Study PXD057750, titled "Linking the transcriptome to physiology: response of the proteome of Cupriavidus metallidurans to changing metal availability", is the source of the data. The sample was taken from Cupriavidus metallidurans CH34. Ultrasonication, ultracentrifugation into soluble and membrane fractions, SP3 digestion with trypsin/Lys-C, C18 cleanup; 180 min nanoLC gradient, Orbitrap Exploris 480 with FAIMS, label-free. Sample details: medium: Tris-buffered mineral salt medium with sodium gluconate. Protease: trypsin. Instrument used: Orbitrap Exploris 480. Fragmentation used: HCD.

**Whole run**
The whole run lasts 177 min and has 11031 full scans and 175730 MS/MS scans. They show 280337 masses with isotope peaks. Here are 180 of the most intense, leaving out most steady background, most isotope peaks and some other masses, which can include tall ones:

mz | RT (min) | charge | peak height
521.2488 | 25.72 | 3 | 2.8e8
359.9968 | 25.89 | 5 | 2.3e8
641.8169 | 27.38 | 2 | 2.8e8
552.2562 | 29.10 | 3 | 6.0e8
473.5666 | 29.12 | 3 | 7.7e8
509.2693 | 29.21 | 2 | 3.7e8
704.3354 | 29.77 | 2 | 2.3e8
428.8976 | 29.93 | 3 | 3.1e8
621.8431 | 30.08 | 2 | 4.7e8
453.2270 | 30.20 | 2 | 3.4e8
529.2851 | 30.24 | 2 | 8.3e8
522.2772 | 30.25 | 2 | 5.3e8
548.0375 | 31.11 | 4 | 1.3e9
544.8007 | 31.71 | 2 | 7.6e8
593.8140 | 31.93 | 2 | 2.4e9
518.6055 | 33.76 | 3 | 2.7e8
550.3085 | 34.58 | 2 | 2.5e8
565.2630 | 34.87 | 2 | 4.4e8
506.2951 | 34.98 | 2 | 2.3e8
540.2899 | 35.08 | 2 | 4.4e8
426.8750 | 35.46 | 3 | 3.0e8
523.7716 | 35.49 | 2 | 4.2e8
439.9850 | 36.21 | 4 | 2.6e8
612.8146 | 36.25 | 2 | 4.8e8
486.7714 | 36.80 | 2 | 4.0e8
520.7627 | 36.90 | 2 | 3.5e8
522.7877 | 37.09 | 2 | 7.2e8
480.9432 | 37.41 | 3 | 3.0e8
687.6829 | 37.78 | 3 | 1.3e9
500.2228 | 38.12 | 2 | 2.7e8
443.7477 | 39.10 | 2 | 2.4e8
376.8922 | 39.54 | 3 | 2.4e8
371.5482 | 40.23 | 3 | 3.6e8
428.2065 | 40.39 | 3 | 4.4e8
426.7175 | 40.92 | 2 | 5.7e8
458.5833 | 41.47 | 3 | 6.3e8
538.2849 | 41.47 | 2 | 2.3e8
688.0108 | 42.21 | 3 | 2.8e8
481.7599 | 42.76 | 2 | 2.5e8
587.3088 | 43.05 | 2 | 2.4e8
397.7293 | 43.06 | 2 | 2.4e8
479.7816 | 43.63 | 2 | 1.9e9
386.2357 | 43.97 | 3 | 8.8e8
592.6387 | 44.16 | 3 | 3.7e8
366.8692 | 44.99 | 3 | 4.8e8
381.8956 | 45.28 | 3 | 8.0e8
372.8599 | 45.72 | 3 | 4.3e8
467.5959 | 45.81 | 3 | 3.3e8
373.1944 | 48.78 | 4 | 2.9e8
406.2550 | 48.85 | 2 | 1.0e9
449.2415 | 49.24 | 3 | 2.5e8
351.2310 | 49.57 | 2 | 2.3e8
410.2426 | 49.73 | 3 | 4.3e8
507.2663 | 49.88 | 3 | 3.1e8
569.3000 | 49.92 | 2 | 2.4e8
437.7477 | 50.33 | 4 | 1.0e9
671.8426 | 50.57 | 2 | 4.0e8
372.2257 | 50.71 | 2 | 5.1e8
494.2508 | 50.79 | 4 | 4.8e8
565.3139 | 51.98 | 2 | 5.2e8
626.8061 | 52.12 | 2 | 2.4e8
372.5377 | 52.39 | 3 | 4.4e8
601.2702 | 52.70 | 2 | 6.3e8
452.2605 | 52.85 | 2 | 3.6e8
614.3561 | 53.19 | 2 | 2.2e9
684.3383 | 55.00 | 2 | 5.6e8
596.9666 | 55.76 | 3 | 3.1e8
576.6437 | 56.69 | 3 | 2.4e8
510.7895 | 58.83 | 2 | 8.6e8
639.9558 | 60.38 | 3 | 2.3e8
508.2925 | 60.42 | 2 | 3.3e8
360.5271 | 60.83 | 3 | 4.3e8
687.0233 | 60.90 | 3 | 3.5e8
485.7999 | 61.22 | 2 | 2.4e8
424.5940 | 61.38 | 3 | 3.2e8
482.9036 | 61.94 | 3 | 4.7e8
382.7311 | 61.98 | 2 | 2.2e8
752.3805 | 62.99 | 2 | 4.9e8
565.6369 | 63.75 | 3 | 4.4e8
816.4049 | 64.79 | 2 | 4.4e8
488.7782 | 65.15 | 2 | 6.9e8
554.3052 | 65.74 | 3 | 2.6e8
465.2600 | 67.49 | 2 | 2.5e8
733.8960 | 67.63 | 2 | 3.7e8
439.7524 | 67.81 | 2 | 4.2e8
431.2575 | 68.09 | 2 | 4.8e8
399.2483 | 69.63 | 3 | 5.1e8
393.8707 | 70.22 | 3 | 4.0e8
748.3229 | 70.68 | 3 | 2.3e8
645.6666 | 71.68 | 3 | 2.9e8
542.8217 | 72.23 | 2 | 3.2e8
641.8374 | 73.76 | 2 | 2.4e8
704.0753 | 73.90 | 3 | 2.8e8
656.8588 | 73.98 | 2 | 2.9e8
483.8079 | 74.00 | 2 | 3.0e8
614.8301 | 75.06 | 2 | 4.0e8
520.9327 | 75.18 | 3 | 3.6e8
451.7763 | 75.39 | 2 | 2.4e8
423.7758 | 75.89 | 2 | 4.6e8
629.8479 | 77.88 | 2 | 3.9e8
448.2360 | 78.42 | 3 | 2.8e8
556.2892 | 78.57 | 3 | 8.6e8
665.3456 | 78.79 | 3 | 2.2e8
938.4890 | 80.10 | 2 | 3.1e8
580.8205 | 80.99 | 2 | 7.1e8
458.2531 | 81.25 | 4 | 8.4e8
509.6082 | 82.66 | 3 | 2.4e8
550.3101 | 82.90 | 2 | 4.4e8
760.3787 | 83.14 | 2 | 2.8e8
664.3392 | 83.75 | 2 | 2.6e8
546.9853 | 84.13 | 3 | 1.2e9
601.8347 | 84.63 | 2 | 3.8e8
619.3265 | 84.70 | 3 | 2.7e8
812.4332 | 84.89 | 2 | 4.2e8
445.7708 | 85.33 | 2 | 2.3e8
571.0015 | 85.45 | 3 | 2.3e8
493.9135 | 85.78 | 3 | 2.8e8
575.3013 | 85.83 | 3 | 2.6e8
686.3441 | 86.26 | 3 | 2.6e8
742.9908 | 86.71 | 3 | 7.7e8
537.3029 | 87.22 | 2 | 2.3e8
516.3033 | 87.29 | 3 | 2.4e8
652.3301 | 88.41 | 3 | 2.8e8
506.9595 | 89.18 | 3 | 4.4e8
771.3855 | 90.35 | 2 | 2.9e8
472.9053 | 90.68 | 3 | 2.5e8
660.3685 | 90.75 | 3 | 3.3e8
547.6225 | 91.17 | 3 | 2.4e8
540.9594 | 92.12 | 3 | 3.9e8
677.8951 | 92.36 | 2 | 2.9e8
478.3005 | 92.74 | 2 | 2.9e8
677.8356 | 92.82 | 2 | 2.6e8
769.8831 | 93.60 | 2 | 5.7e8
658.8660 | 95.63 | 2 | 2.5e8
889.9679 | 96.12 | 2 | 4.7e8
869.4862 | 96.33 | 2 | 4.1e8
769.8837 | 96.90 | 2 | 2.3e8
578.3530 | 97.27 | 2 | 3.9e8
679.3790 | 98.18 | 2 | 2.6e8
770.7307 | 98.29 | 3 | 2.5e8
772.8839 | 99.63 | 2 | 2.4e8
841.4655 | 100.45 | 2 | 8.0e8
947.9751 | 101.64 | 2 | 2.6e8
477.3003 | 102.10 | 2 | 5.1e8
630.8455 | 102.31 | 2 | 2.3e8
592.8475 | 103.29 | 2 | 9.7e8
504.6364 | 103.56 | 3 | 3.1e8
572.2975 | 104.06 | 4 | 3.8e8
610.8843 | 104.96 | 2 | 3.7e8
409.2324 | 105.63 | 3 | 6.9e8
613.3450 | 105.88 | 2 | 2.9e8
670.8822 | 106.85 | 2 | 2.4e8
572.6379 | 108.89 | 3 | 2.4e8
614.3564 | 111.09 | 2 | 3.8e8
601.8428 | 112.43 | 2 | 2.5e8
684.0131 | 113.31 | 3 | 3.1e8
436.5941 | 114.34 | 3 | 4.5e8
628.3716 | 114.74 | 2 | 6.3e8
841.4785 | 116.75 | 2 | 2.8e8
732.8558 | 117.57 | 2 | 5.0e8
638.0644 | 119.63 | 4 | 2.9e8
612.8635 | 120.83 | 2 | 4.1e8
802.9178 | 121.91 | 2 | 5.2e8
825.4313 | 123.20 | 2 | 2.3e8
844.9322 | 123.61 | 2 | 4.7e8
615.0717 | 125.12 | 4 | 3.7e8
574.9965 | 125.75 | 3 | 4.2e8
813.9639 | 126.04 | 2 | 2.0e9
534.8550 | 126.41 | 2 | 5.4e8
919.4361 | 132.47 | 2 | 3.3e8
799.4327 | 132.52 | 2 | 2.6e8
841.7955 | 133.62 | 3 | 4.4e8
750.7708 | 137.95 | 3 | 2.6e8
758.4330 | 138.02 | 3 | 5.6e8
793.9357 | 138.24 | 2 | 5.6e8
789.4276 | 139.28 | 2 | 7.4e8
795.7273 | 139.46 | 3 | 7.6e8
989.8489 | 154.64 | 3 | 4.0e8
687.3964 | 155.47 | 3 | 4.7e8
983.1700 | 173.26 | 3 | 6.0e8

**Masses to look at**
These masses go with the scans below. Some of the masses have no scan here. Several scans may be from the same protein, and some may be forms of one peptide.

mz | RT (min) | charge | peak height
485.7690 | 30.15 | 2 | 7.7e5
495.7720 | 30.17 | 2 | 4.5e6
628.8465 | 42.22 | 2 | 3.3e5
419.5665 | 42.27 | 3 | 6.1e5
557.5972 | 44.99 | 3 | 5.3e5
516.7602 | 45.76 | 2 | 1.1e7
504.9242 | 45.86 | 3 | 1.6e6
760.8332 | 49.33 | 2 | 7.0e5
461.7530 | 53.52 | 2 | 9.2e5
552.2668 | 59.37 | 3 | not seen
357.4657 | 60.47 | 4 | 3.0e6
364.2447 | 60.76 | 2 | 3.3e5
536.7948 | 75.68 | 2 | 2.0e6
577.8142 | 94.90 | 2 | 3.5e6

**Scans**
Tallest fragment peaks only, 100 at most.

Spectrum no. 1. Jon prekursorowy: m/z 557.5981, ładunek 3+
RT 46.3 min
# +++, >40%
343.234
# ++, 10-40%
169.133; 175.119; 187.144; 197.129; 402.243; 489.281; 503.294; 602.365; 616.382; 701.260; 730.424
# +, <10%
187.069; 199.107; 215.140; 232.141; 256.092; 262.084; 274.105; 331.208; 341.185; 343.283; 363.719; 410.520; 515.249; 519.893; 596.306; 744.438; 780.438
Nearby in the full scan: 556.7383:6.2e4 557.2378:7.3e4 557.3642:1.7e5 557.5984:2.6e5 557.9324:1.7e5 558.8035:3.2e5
Interpreted peaks: 175.119 [y1], 232.141 [y2], 331.208 [y3], 402.243 [y4], 503.294 [y5], 616.382 [y6], 744.438 [y7], 701.260 [b6], 363.719 [y7-H2O^2]
Peptide: VDHSM[Oxidation]DPEQLTAVGR, probability 99%
Protein: Formyltetrahydrofolate deformylase (purU, Q1LL61)

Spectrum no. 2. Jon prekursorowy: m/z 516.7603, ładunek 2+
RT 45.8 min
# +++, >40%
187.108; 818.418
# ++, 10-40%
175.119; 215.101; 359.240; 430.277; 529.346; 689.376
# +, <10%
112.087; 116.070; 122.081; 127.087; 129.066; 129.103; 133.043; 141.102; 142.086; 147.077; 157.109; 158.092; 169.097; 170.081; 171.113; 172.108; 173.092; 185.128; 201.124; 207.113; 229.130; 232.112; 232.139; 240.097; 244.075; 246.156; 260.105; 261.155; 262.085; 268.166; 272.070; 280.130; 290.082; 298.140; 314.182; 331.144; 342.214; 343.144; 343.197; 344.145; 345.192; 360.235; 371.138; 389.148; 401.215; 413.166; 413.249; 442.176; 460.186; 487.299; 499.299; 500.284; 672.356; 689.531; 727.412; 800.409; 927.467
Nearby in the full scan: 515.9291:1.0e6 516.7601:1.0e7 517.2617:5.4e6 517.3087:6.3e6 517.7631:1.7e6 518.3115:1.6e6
Interpreted peaks: 175.119 [y1], 246.156 [y2], 359.240 [y3], 430.277 [y4], 529.346 [y5], 689.376 [y6], 345.192 [y6^2], 818.418 [y7], 215.101 [b2], 344.145 [b3], 157.109 [y1-H2O], 158.092 [y1-NH3], 229.130 [y2-NH3], 342.214 [y3-NH3], 413.249 [y4-NH3], 672.356 [y6-NH3], 800.409 [y7-H2O], 187.108 [a2], 171.113 [internal VA], 185.128 [internal AL], 232.112 [internal C[Carbamidomethyl]V-CO], 260.105 [internal C[Carbamidomethyl]V], 262.085 [internal EC[Carbamidomethyl]-CO], 272.070 [internal EC[Carbamidomethyl]-H2O], 290.082 [internal EC[Carbamidomethyl]], 331.144 [internal C[Carbamidomethyl]VA], 371.138 [internal VEC[Carbamidomethyl]-H2O], 389.148 [internal VEC[Carbamidomethyl]], 460.186 [internal EC[Carbamidomethyl]VA], 112.087 [immonium R-NH3], 133.043 [immonium C(cam)]
Peptide: DVEC[Carbamidomethyl]VALAR, probability 99%
Protein: Formyltetrahydrofolate deformylase (purU, Q1LL61)

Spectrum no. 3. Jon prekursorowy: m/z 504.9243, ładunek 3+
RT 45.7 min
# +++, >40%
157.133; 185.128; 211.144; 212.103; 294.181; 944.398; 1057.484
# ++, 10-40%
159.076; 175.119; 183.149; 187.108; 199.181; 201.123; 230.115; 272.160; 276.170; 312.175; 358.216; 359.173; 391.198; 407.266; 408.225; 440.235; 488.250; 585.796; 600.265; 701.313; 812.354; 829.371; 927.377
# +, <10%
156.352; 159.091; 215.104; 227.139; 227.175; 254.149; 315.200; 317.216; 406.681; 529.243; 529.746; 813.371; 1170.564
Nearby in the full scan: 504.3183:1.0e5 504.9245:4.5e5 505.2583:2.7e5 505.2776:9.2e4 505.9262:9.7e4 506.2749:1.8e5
Interpreted peaks: 175.119 [y1], 312.175 [y2], 440.235 [y3], 600.265 [y4], 701.313 [y5], 829.371 [y6], 944.398 [y7], 1057.484 [y8], 529.243 [y8^2], 1170.564 [y9], 185.128 [b2], 272.160 [b3], 406.681 [y6-NH3^2], 927.377 [y7-NH3], 254.149 [b3-H2O], 157.133 [a2], 159.076 [internal AS], 199.181 [internal LL-CO], 212.103 [internal QT-H2O], 227.175 [internal LL], 230.115 [internal QT], 529.746 [y8^2 13C]
Peptide: LASALLDQTC[Carbamidomethyl]QHR, probability 99%
Protein: Uncharacterized protein (Rmet_2560, Q1LK89)

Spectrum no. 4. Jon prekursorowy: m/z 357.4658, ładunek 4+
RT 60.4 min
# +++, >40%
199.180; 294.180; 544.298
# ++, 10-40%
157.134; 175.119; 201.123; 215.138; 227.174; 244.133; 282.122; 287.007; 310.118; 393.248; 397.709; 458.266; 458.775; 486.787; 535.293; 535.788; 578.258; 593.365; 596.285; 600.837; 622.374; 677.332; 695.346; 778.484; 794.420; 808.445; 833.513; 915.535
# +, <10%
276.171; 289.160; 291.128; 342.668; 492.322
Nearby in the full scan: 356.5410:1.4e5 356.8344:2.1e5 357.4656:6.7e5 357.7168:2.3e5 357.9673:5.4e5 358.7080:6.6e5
Interpreted peaks: -
Peptide: unassigned

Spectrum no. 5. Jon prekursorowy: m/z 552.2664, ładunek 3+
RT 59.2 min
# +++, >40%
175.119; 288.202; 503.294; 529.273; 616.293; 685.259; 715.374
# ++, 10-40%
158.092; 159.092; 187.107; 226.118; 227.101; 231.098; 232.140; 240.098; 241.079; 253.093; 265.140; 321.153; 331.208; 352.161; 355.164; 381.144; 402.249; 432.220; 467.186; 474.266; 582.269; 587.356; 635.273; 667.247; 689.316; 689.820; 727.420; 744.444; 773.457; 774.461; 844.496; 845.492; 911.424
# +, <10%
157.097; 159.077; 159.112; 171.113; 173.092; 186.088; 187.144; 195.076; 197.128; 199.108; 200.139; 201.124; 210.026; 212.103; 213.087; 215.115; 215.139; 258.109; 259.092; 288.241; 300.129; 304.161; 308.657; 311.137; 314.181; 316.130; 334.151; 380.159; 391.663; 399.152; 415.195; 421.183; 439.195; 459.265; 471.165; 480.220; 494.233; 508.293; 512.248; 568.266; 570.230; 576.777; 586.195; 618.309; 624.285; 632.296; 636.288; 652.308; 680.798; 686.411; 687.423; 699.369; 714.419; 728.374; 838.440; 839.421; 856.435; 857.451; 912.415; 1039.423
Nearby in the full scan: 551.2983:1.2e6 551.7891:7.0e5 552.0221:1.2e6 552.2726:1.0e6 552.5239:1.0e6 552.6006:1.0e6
Compared with scan 1, this peptide measures about 16.00 Da lighter. Shared peaks include that scan's y1, y2, y3, y4, y5 and y7. Moved by the same mass: that scan's b6 to 685.259.
Interpreted peaks: 175.119 [y1], 232.140 [y2], 331.208 [y3], 402.249 [y4], 503.294 [y5], 744.444 [y7], 652.308 [y12^2], 352.161 [b3], 439.195 [b4], 570.230 [b5], 685.259 [b6], 391.663 [b7^2], 1039.423 [b9], 158.092 [y1-NH3], 215.115 [y2-NH3], 314.181 [y3-NH3], 727.420 [y7-NH3], 334.151 [b3-H2O], 421.183 [b4-H2O], 667.247 [b6-H2O], 187.107 [a2], 355.164 [internal PEQ], 471.165 [internal DHSM]
Peptide: VDHSMDPEQLTAVGR, probability 99%
Protein: Formyltetrahydrofolate deformylase (purU, Q1LL61)

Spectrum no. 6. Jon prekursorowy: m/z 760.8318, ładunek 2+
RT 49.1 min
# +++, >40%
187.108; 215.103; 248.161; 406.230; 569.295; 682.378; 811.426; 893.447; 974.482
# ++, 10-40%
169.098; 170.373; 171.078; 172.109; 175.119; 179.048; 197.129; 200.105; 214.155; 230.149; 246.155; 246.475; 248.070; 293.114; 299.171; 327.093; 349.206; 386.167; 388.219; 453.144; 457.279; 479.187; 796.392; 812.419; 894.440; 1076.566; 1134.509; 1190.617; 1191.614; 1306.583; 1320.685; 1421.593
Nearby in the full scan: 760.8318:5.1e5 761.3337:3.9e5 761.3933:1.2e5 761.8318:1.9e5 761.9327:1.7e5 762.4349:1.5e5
Interpreted peaks: -
Peptide: unknown

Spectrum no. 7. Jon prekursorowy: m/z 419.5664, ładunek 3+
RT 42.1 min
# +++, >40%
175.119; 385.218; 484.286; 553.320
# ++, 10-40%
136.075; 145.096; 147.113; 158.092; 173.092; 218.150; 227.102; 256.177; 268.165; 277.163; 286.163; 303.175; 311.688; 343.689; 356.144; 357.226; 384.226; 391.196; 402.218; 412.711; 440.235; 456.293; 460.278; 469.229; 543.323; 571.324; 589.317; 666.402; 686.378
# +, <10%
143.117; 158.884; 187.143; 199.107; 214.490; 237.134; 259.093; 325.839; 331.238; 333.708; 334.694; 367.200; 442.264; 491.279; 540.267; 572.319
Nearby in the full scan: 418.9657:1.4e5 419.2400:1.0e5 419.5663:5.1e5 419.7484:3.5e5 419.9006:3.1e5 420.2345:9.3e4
Interpreted peaks: 147.113 [y1], 218.150 [y2], 331.238 [y3], 460.278 [y4], 589.317 [y5], 686.378 [y6], 343.689 [y6^2], 256.177 [b2], 385.218 [b3], 484.286 [b4], 571.324 [b5], 286.163 [b5^2], 334.694 [b6^2], 442.264 [y4-H2O], 553.320 [b5-H2O], 277.163 [b5-H2O^2], 357.226 [a3], 456.293 [a4], 543.323 [a5], 199.107 [internal PE-CO], 227.102 [internal PE], 259.093 [internal EE], 356.144 [internal PEE], 469.229 [internal PEEL], 540.267 [internal PEELA]
Peptide: RVEVSPEELAK, probability 99%
Protein: Uncharacterized protein (Rmet_2560, Q1LK89)

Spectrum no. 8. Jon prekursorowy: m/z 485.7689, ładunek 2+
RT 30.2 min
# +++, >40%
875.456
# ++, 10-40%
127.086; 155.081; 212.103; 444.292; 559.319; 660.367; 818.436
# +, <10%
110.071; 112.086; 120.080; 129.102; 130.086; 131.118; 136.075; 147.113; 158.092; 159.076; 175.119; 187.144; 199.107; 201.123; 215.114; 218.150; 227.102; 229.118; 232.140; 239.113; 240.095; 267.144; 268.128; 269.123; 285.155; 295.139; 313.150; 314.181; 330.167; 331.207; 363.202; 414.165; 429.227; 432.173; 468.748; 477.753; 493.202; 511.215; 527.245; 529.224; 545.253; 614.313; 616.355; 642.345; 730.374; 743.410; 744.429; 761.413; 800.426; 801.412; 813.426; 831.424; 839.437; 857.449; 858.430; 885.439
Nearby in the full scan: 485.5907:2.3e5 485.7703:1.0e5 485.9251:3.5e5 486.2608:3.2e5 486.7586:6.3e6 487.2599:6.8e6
Compared with scan 5, this peptide measures about 684.25 Da lighter. The peaks in common include scan 5's y1, y2, y3 and y7.
Interpreted peaks: 175.119 [y1], 232.140 [y2], 331.207 [y3], 744.429 [y7], 227.102 [b2], 158.092 [y1-NH3], 215.114 [y2-NH3], 314.181 [y3-NH3], 199.107 [a2], 112.086 [immonium R-NH3]
Peptide: PEQLTAVGR, probability 55%
Protein: Formyltetrahydrofolate deformylase (purU, Q1LL61), if the peptide is right

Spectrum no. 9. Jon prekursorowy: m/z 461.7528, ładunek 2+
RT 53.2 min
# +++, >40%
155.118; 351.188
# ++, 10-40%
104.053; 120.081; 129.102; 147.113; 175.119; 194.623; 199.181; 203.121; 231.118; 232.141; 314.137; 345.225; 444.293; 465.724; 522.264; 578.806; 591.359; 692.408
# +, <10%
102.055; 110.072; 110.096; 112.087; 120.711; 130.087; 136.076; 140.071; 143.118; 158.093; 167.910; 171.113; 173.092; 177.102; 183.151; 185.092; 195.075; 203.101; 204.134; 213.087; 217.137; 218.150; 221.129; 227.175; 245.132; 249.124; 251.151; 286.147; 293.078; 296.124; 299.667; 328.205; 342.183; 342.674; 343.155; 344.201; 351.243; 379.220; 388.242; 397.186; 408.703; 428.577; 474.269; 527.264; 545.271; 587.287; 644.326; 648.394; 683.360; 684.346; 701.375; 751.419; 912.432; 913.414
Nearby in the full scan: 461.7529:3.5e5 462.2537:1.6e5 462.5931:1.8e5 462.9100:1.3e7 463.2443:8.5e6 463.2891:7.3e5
Interpreted peaks: 175.119 [y1], 232.141 [y2], 345.225 [y3], 444.293 [y4], 591.359 [y5], 692.408 [y6], 158.093 [y1-NH3], 213.087 [b2-H2O], 314.137 [b3-H2O], 102.055 [a1], 203.101 [a2], 112.087 [immonium R-NH3], 120.081 [immonium F]
Peptide: ETTFVLGR, probability 98%
Protein: Uncharacterized protein (Rmet_2560, Q1LK89)

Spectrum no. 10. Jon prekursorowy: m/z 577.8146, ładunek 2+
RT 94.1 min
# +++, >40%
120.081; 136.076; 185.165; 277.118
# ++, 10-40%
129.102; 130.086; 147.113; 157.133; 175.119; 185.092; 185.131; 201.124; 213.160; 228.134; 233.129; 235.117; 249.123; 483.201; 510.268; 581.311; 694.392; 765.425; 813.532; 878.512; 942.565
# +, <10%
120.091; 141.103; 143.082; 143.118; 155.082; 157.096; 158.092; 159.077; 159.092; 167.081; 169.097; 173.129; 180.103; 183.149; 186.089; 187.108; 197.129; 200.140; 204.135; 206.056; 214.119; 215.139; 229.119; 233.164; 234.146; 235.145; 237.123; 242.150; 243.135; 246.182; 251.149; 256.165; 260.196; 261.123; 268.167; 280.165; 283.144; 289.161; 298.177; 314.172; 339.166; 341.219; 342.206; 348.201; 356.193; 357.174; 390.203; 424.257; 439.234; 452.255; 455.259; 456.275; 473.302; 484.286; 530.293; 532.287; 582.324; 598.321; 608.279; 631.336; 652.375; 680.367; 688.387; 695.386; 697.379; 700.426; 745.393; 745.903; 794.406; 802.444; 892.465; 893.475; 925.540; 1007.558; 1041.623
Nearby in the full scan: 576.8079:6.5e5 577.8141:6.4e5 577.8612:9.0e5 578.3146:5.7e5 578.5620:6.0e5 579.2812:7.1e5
Interpreted peaks: 175.119 [y1], 439.234 [y3], 510.268 [y4], 581.311 [y5], 694.392 [y6], 765.425 [y7], 878.512 [y8], 1007.558 [y9], 277.118 [b2], 390.203 [b3], 158.092 [y1-NH3], 249.123 [a2], 256.165 [internal ALA], 314.172 [internal ELA], 120.081 [immonium F], 136.076 [immonium Y]
Peptide: FELALAATYR, probability 99%
Protein: DNA-directed RNA polymerase subunit omega (rpoZ, Q1LQ33)

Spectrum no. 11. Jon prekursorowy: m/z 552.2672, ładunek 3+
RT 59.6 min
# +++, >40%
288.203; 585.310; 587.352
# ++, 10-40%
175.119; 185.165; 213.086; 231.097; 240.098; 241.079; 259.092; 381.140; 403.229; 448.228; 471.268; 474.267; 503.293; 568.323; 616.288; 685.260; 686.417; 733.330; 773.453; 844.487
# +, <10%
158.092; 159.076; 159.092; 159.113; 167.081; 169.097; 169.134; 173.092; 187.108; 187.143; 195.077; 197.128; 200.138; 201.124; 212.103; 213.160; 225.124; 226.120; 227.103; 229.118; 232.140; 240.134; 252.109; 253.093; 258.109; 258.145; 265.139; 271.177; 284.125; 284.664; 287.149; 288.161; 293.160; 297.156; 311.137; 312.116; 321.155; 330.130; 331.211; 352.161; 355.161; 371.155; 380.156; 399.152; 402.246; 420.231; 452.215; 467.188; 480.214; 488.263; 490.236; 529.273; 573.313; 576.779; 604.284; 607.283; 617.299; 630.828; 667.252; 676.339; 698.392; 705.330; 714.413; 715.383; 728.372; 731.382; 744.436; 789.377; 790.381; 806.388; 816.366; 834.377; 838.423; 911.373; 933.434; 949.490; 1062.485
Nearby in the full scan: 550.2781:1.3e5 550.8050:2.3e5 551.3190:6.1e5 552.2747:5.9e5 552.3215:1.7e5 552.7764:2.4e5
Same precursor as scan 5 and at about the same time. Shared peaks include that scan's b3, b6, y1, y2, y3, y4, y5 and y7.
Interpreted peaks: 175.119 [y1], 232.140 [y2], 331.211 [y3], 402.246 [y4], 503.293 [y5], 744.436 [y7], 352.161 [b3], 685.260 [b6], 158.092 [y1-NH3], 667.252 [b6-H2O], 187.108 [a2]
Peptide: VDHSMDPEQLTAVGR, probability 90%
Protein: Formyltetrahydrofolate deformylase (purU, Q1LL61)
Apparently also in the isolation window: EQASVIADIR, 2+, precursor 551.30. Ions: 258.109 [b2], 288.203 [y2], 403.229 [y3], 474.267 [y4], 587.352 [y5], 686.417 [y6], 773.453 [y7], 844.487 [y8]

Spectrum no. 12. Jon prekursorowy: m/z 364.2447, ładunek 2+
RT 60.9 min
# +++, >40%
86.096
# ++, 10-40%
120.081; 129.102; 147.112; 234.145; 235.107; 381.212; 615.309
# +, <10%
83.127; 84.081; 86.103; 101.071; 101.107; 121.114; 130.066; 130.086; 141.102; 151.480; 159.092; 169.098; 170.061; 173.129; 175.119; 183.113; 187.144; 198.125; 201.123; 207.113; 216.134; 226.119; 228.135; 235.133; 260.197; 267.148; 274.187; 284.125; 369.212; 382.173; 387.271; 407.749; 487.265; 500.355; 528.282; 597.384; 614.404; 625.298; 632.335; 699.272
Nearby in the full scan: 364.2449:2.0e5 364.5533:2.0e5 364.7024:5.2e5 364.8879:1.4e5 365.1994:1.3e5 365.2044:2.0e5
Interpreted peaks: 175.119 [y1], 274.187 [y2], 387.271 [y3], 500.355 [y4], 614.404 [y6], 228.135 [b3], 86.096 [immonium L/I]
Peptide: LGGLLVR, probability 60%; or GIGLVIR, probability 5%
The evidence is split between these peptides.
Protein: Uncharacterized protein (Rmet_2560, Q1LK89), if the peptide is right

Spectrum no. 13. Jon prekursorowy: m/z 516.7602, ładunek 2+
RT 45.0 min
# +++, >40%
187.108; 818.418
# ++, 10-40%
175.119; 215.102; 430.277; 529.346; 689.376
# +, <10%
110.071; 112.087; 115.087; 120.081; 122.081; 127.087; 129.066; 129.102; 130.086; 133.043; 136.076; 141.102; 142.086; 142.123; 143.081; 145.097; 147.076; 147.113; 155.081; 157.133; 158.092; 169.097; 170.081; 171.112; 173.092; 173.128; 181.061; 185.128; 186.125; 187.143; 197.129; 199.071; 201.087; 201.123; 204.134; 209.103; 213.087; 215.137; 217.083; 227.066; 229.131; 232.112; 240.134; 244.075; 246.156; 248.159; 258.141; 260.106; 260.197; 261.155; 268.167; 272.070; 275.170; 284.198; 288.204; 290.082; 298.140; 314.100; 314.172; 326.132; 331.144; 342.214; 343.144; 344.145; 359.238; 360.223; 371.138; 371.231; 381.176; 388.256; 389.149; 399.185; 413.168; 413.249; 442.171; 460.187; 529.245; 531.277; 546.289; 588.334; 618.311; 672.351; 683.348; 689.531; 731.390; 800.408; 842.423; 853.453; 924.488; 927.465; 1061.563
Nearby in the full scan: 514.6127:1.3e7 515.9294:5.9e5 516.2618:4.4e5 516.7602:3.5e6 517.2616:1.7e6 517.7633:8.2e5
The same precursor as scan 2. Shared peaks include that scan's b3, y1, y2, y3, y4, y5, y6 and y7.
Interpreted peaks: 175.119 [y1], 246.156 [y2], 359.238 [y3], 430.277 [y4], 529.346 [y5], 689.376 [y6], 818.418 [y7], 215.102 [b2], 344.145 [b3], 158.092 [y1-NH3], 229.131 [y2-NH3], 342.214 [y3-NH3], 413.249 [y4-NH3], 672.351 [y6-NH3], 800.408 [y7-H2O], 326.132 [b3-H2O], 187.108 [a2], 157.133 [internal AL-CO], 171.112 [internal VA], 185.128 [internal AL], 232.112 [internal C[Carbamidomethyl]V-CO], 260.106 [internal C[Carbamidomethyl]V], 272.070 [internal EC[Carbamidomethyl]-H2O], 284.198 [internal VAL], 290.082 [internal EC[Carbamidomethyl]], 331.144 [internal C[Carbamidomethyl]VA], 371.138 [internal VEC[Carbamidomethyl]-H2O], 389.149 [internal VEC[Carbamidomethyl]], 460.187 [internal EC[Carbamidomethyl]VA], 112.087 [immonium R-NH3], 133.043 [immonium C(cam)]
Peptide: DVEC[Carbamidomethyl]VALAR, probability 99%
Protein: Formyltetrahydrofolate deformylase (purU, Q1LL61)

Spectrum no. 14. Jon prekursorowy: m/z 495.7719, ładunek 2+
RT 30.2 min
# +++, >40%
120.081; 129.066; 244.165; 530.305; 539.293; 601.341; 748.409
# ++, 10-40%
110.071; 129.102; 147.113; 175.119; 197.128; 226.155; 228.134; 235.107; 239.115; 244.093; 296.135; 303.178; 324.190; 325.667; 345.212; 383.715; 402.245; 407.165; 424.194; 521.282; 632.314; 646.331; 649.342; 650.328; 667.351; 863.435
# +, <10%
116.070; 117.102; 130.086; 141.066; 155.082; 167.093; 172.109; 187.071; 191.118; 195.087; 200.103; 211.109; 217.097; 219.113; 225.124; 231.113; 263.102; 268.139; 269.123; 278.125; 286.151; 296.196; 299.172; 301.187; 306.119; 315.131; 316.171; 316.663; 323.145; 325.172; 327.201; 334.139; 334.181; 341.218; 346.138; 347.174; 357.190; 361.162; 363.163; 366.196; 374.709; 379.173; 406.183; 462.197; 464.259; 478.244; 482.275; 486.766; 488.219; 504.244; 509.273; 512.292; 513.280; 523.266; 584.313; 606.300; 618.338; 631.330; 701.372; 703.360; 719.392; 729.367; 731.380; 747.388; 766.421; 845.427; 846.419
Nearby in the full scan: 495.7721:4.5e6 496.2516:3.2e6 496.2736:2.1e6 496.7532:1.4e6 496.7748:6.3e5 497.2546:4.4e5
Interpreted peaks: 147.113 [y1], 244.165 [y2], 345.212 [y3], 482.275 [y4], 539.293 [y5], 667.351 [y6], 334.181 [y6^2], 766.421 [y7], 383.715 [y7^2], 225.124 [b2], 324.190 [b3], 509.273 [b5], 646.331 [b6], 747.388 [b7], 129.102 [y1-H2O], 130.086 [y1-NH3], 226.155 [y2-H2O], 327.201 [y3-H2O], 464.259 [y4-H2O], 521.282 [y5-H2O], 649.342 [y6-H2O], 650.328 [y6-NH3], 325.172 [y6-H2O^2], 325.667 [y6-NH3^2], 748.409 [y7-H2O], 374.709 [y7-H2O^2], 729.367 [b7-H2O], 197.128 [a2], 296.196 [a3], 618.338 [a6], 486.766 [p-H2O^2], 278.125 [internal GHT-H2O], 296.135 [internal GHT], 323.145 [internal QGH], 341.218 [internal LVQ], 424.194 [internal QGHT], 110.071 [immonium H]
Peptide: [Gln->pyro-Glu]-QLVQGHTPK, probability 99%
Protein: DNA-directed RNA polymerase subunit omega (rpoZ, Q1LQ33)
Apparently also in the isolation window: GADFAQVQR, 2+, precursor 496.25. Ions: 129.066 [b2], 175.119 [y1], 244.093 [b3], 303.178 [y2], 402.245 [y3], 462.197 [b5], 530.305 [y4], 601.341 [y5], 863.435 [y7]

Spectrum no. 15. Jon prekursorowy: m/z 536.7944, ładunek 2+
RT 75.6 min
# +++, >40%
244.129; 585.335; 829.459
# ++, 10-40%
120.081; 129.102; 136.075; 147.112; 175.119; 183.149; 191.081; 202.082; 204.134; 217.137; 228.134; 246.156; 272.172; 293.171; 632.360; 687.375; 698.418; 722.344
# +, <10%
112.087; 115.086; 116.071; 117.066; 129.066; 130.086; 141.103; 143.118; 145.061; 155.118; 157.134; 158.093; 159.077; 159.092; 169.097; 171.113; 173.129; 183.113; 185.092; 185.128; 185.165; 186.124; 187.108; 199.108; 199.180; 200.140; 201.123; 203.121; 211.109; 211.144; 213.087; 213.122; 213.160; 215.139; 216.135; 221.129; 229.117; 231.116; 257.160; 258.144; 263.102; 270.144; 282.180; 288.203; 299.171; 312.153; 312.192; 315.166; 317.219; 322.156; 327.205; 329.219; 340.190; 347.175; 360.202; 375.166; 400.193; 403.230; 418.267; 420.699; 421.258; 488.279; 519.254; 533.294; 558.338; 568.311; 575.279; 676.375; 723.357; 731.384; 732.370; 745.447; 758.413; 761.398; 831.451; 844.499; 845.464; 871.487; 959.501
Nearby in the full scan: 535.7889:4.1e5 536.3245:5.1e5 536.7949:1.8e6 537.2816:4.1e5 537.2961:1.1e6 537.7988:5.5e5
Interpreted peaks: 175.119 [y1], 246.156 [y2], 488.279 [y4], 585.335 [y5], 293.171 [y5^2], 698.418 [y6], 829.459 [y7], 145.061 [b2], 244.129 [b3], 375.166 [b4], 158.093 [y1-NH3], 568.311 [y5-NH3], 117.066 [a2], 216.135 [a3], 347.175 [a4], 112.087 [immonium R-NH3]
Peptide: SGVMLPIEAR, probability 95%
Protein: Uncharacterized protein (Rmet_2560, Q1LK89)

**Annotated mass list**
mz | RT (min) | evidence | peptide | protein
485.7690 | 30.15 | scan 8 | PEQLTAVGR (uncertain) | purU, if the peptide is right
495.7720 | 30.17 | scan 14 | [Gln->pyro-Glu]-QLVQGHTPK | rpoZ
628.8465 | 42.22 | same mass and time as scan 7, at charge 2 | RVEVSPEELAK | Uncharacterized protein (Q1LK89)
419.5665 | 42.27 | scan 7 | RVEVSPEELAK | Uncharacterized protein (Q1LK89)
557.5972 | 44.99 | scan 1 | VDHSM[Oxidation]DPEQLTAVGR | purU
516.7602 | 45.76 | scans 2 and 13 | DVEC[Carbamidomethyl]VALAR | purU
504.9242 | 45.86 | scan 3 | LASALLDQTC[Carbamidomethyl]QHR | Uncharacterized protein (Q1LK89)
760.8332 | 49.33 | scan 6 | not assigned | -
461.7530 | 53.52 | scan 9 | ETTFVLGR | Uncharacterized protein (Q1LK89)
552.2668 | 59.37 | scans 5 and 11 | VDHSMDPEQLTAVGR | purU
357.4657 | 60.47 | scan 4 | not assigned | -
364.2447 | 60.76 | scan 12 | LGGLLVR (uncertain) | Uncharacterized protein (Q1LK89), if the peptide is right
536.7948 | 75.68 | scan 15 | SGVMLPIEAR | Uncharacterized protein (Q1LK89)
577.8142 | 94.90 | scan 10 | FELALAATYR | rpoZ

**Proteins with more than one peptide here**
- Scans 1, 2, 5, 11 and 13: 2 peptides of Formyltetrahydrofolate deformylase (purU, Q1LL61). These scans cover residues 244-267 of its 288 residues. Scan 8 may belong here too.
- Scans 3, 7, 9 and 15: 4 peptides of Uncharacterized protein (Rmet_2560, Q1LK89). These scans cover residues 19-29, 82-94, 96-103 and 150-159 of its 305 residues. Scan 12 may belong here too.
- Scans 10 and 14: 2 peptides of DNA-directed RNA polymerase subunit omega (rpoZ, Q1LQ33). These scans cover residues 17-26 and 29-37 of its 67 residues.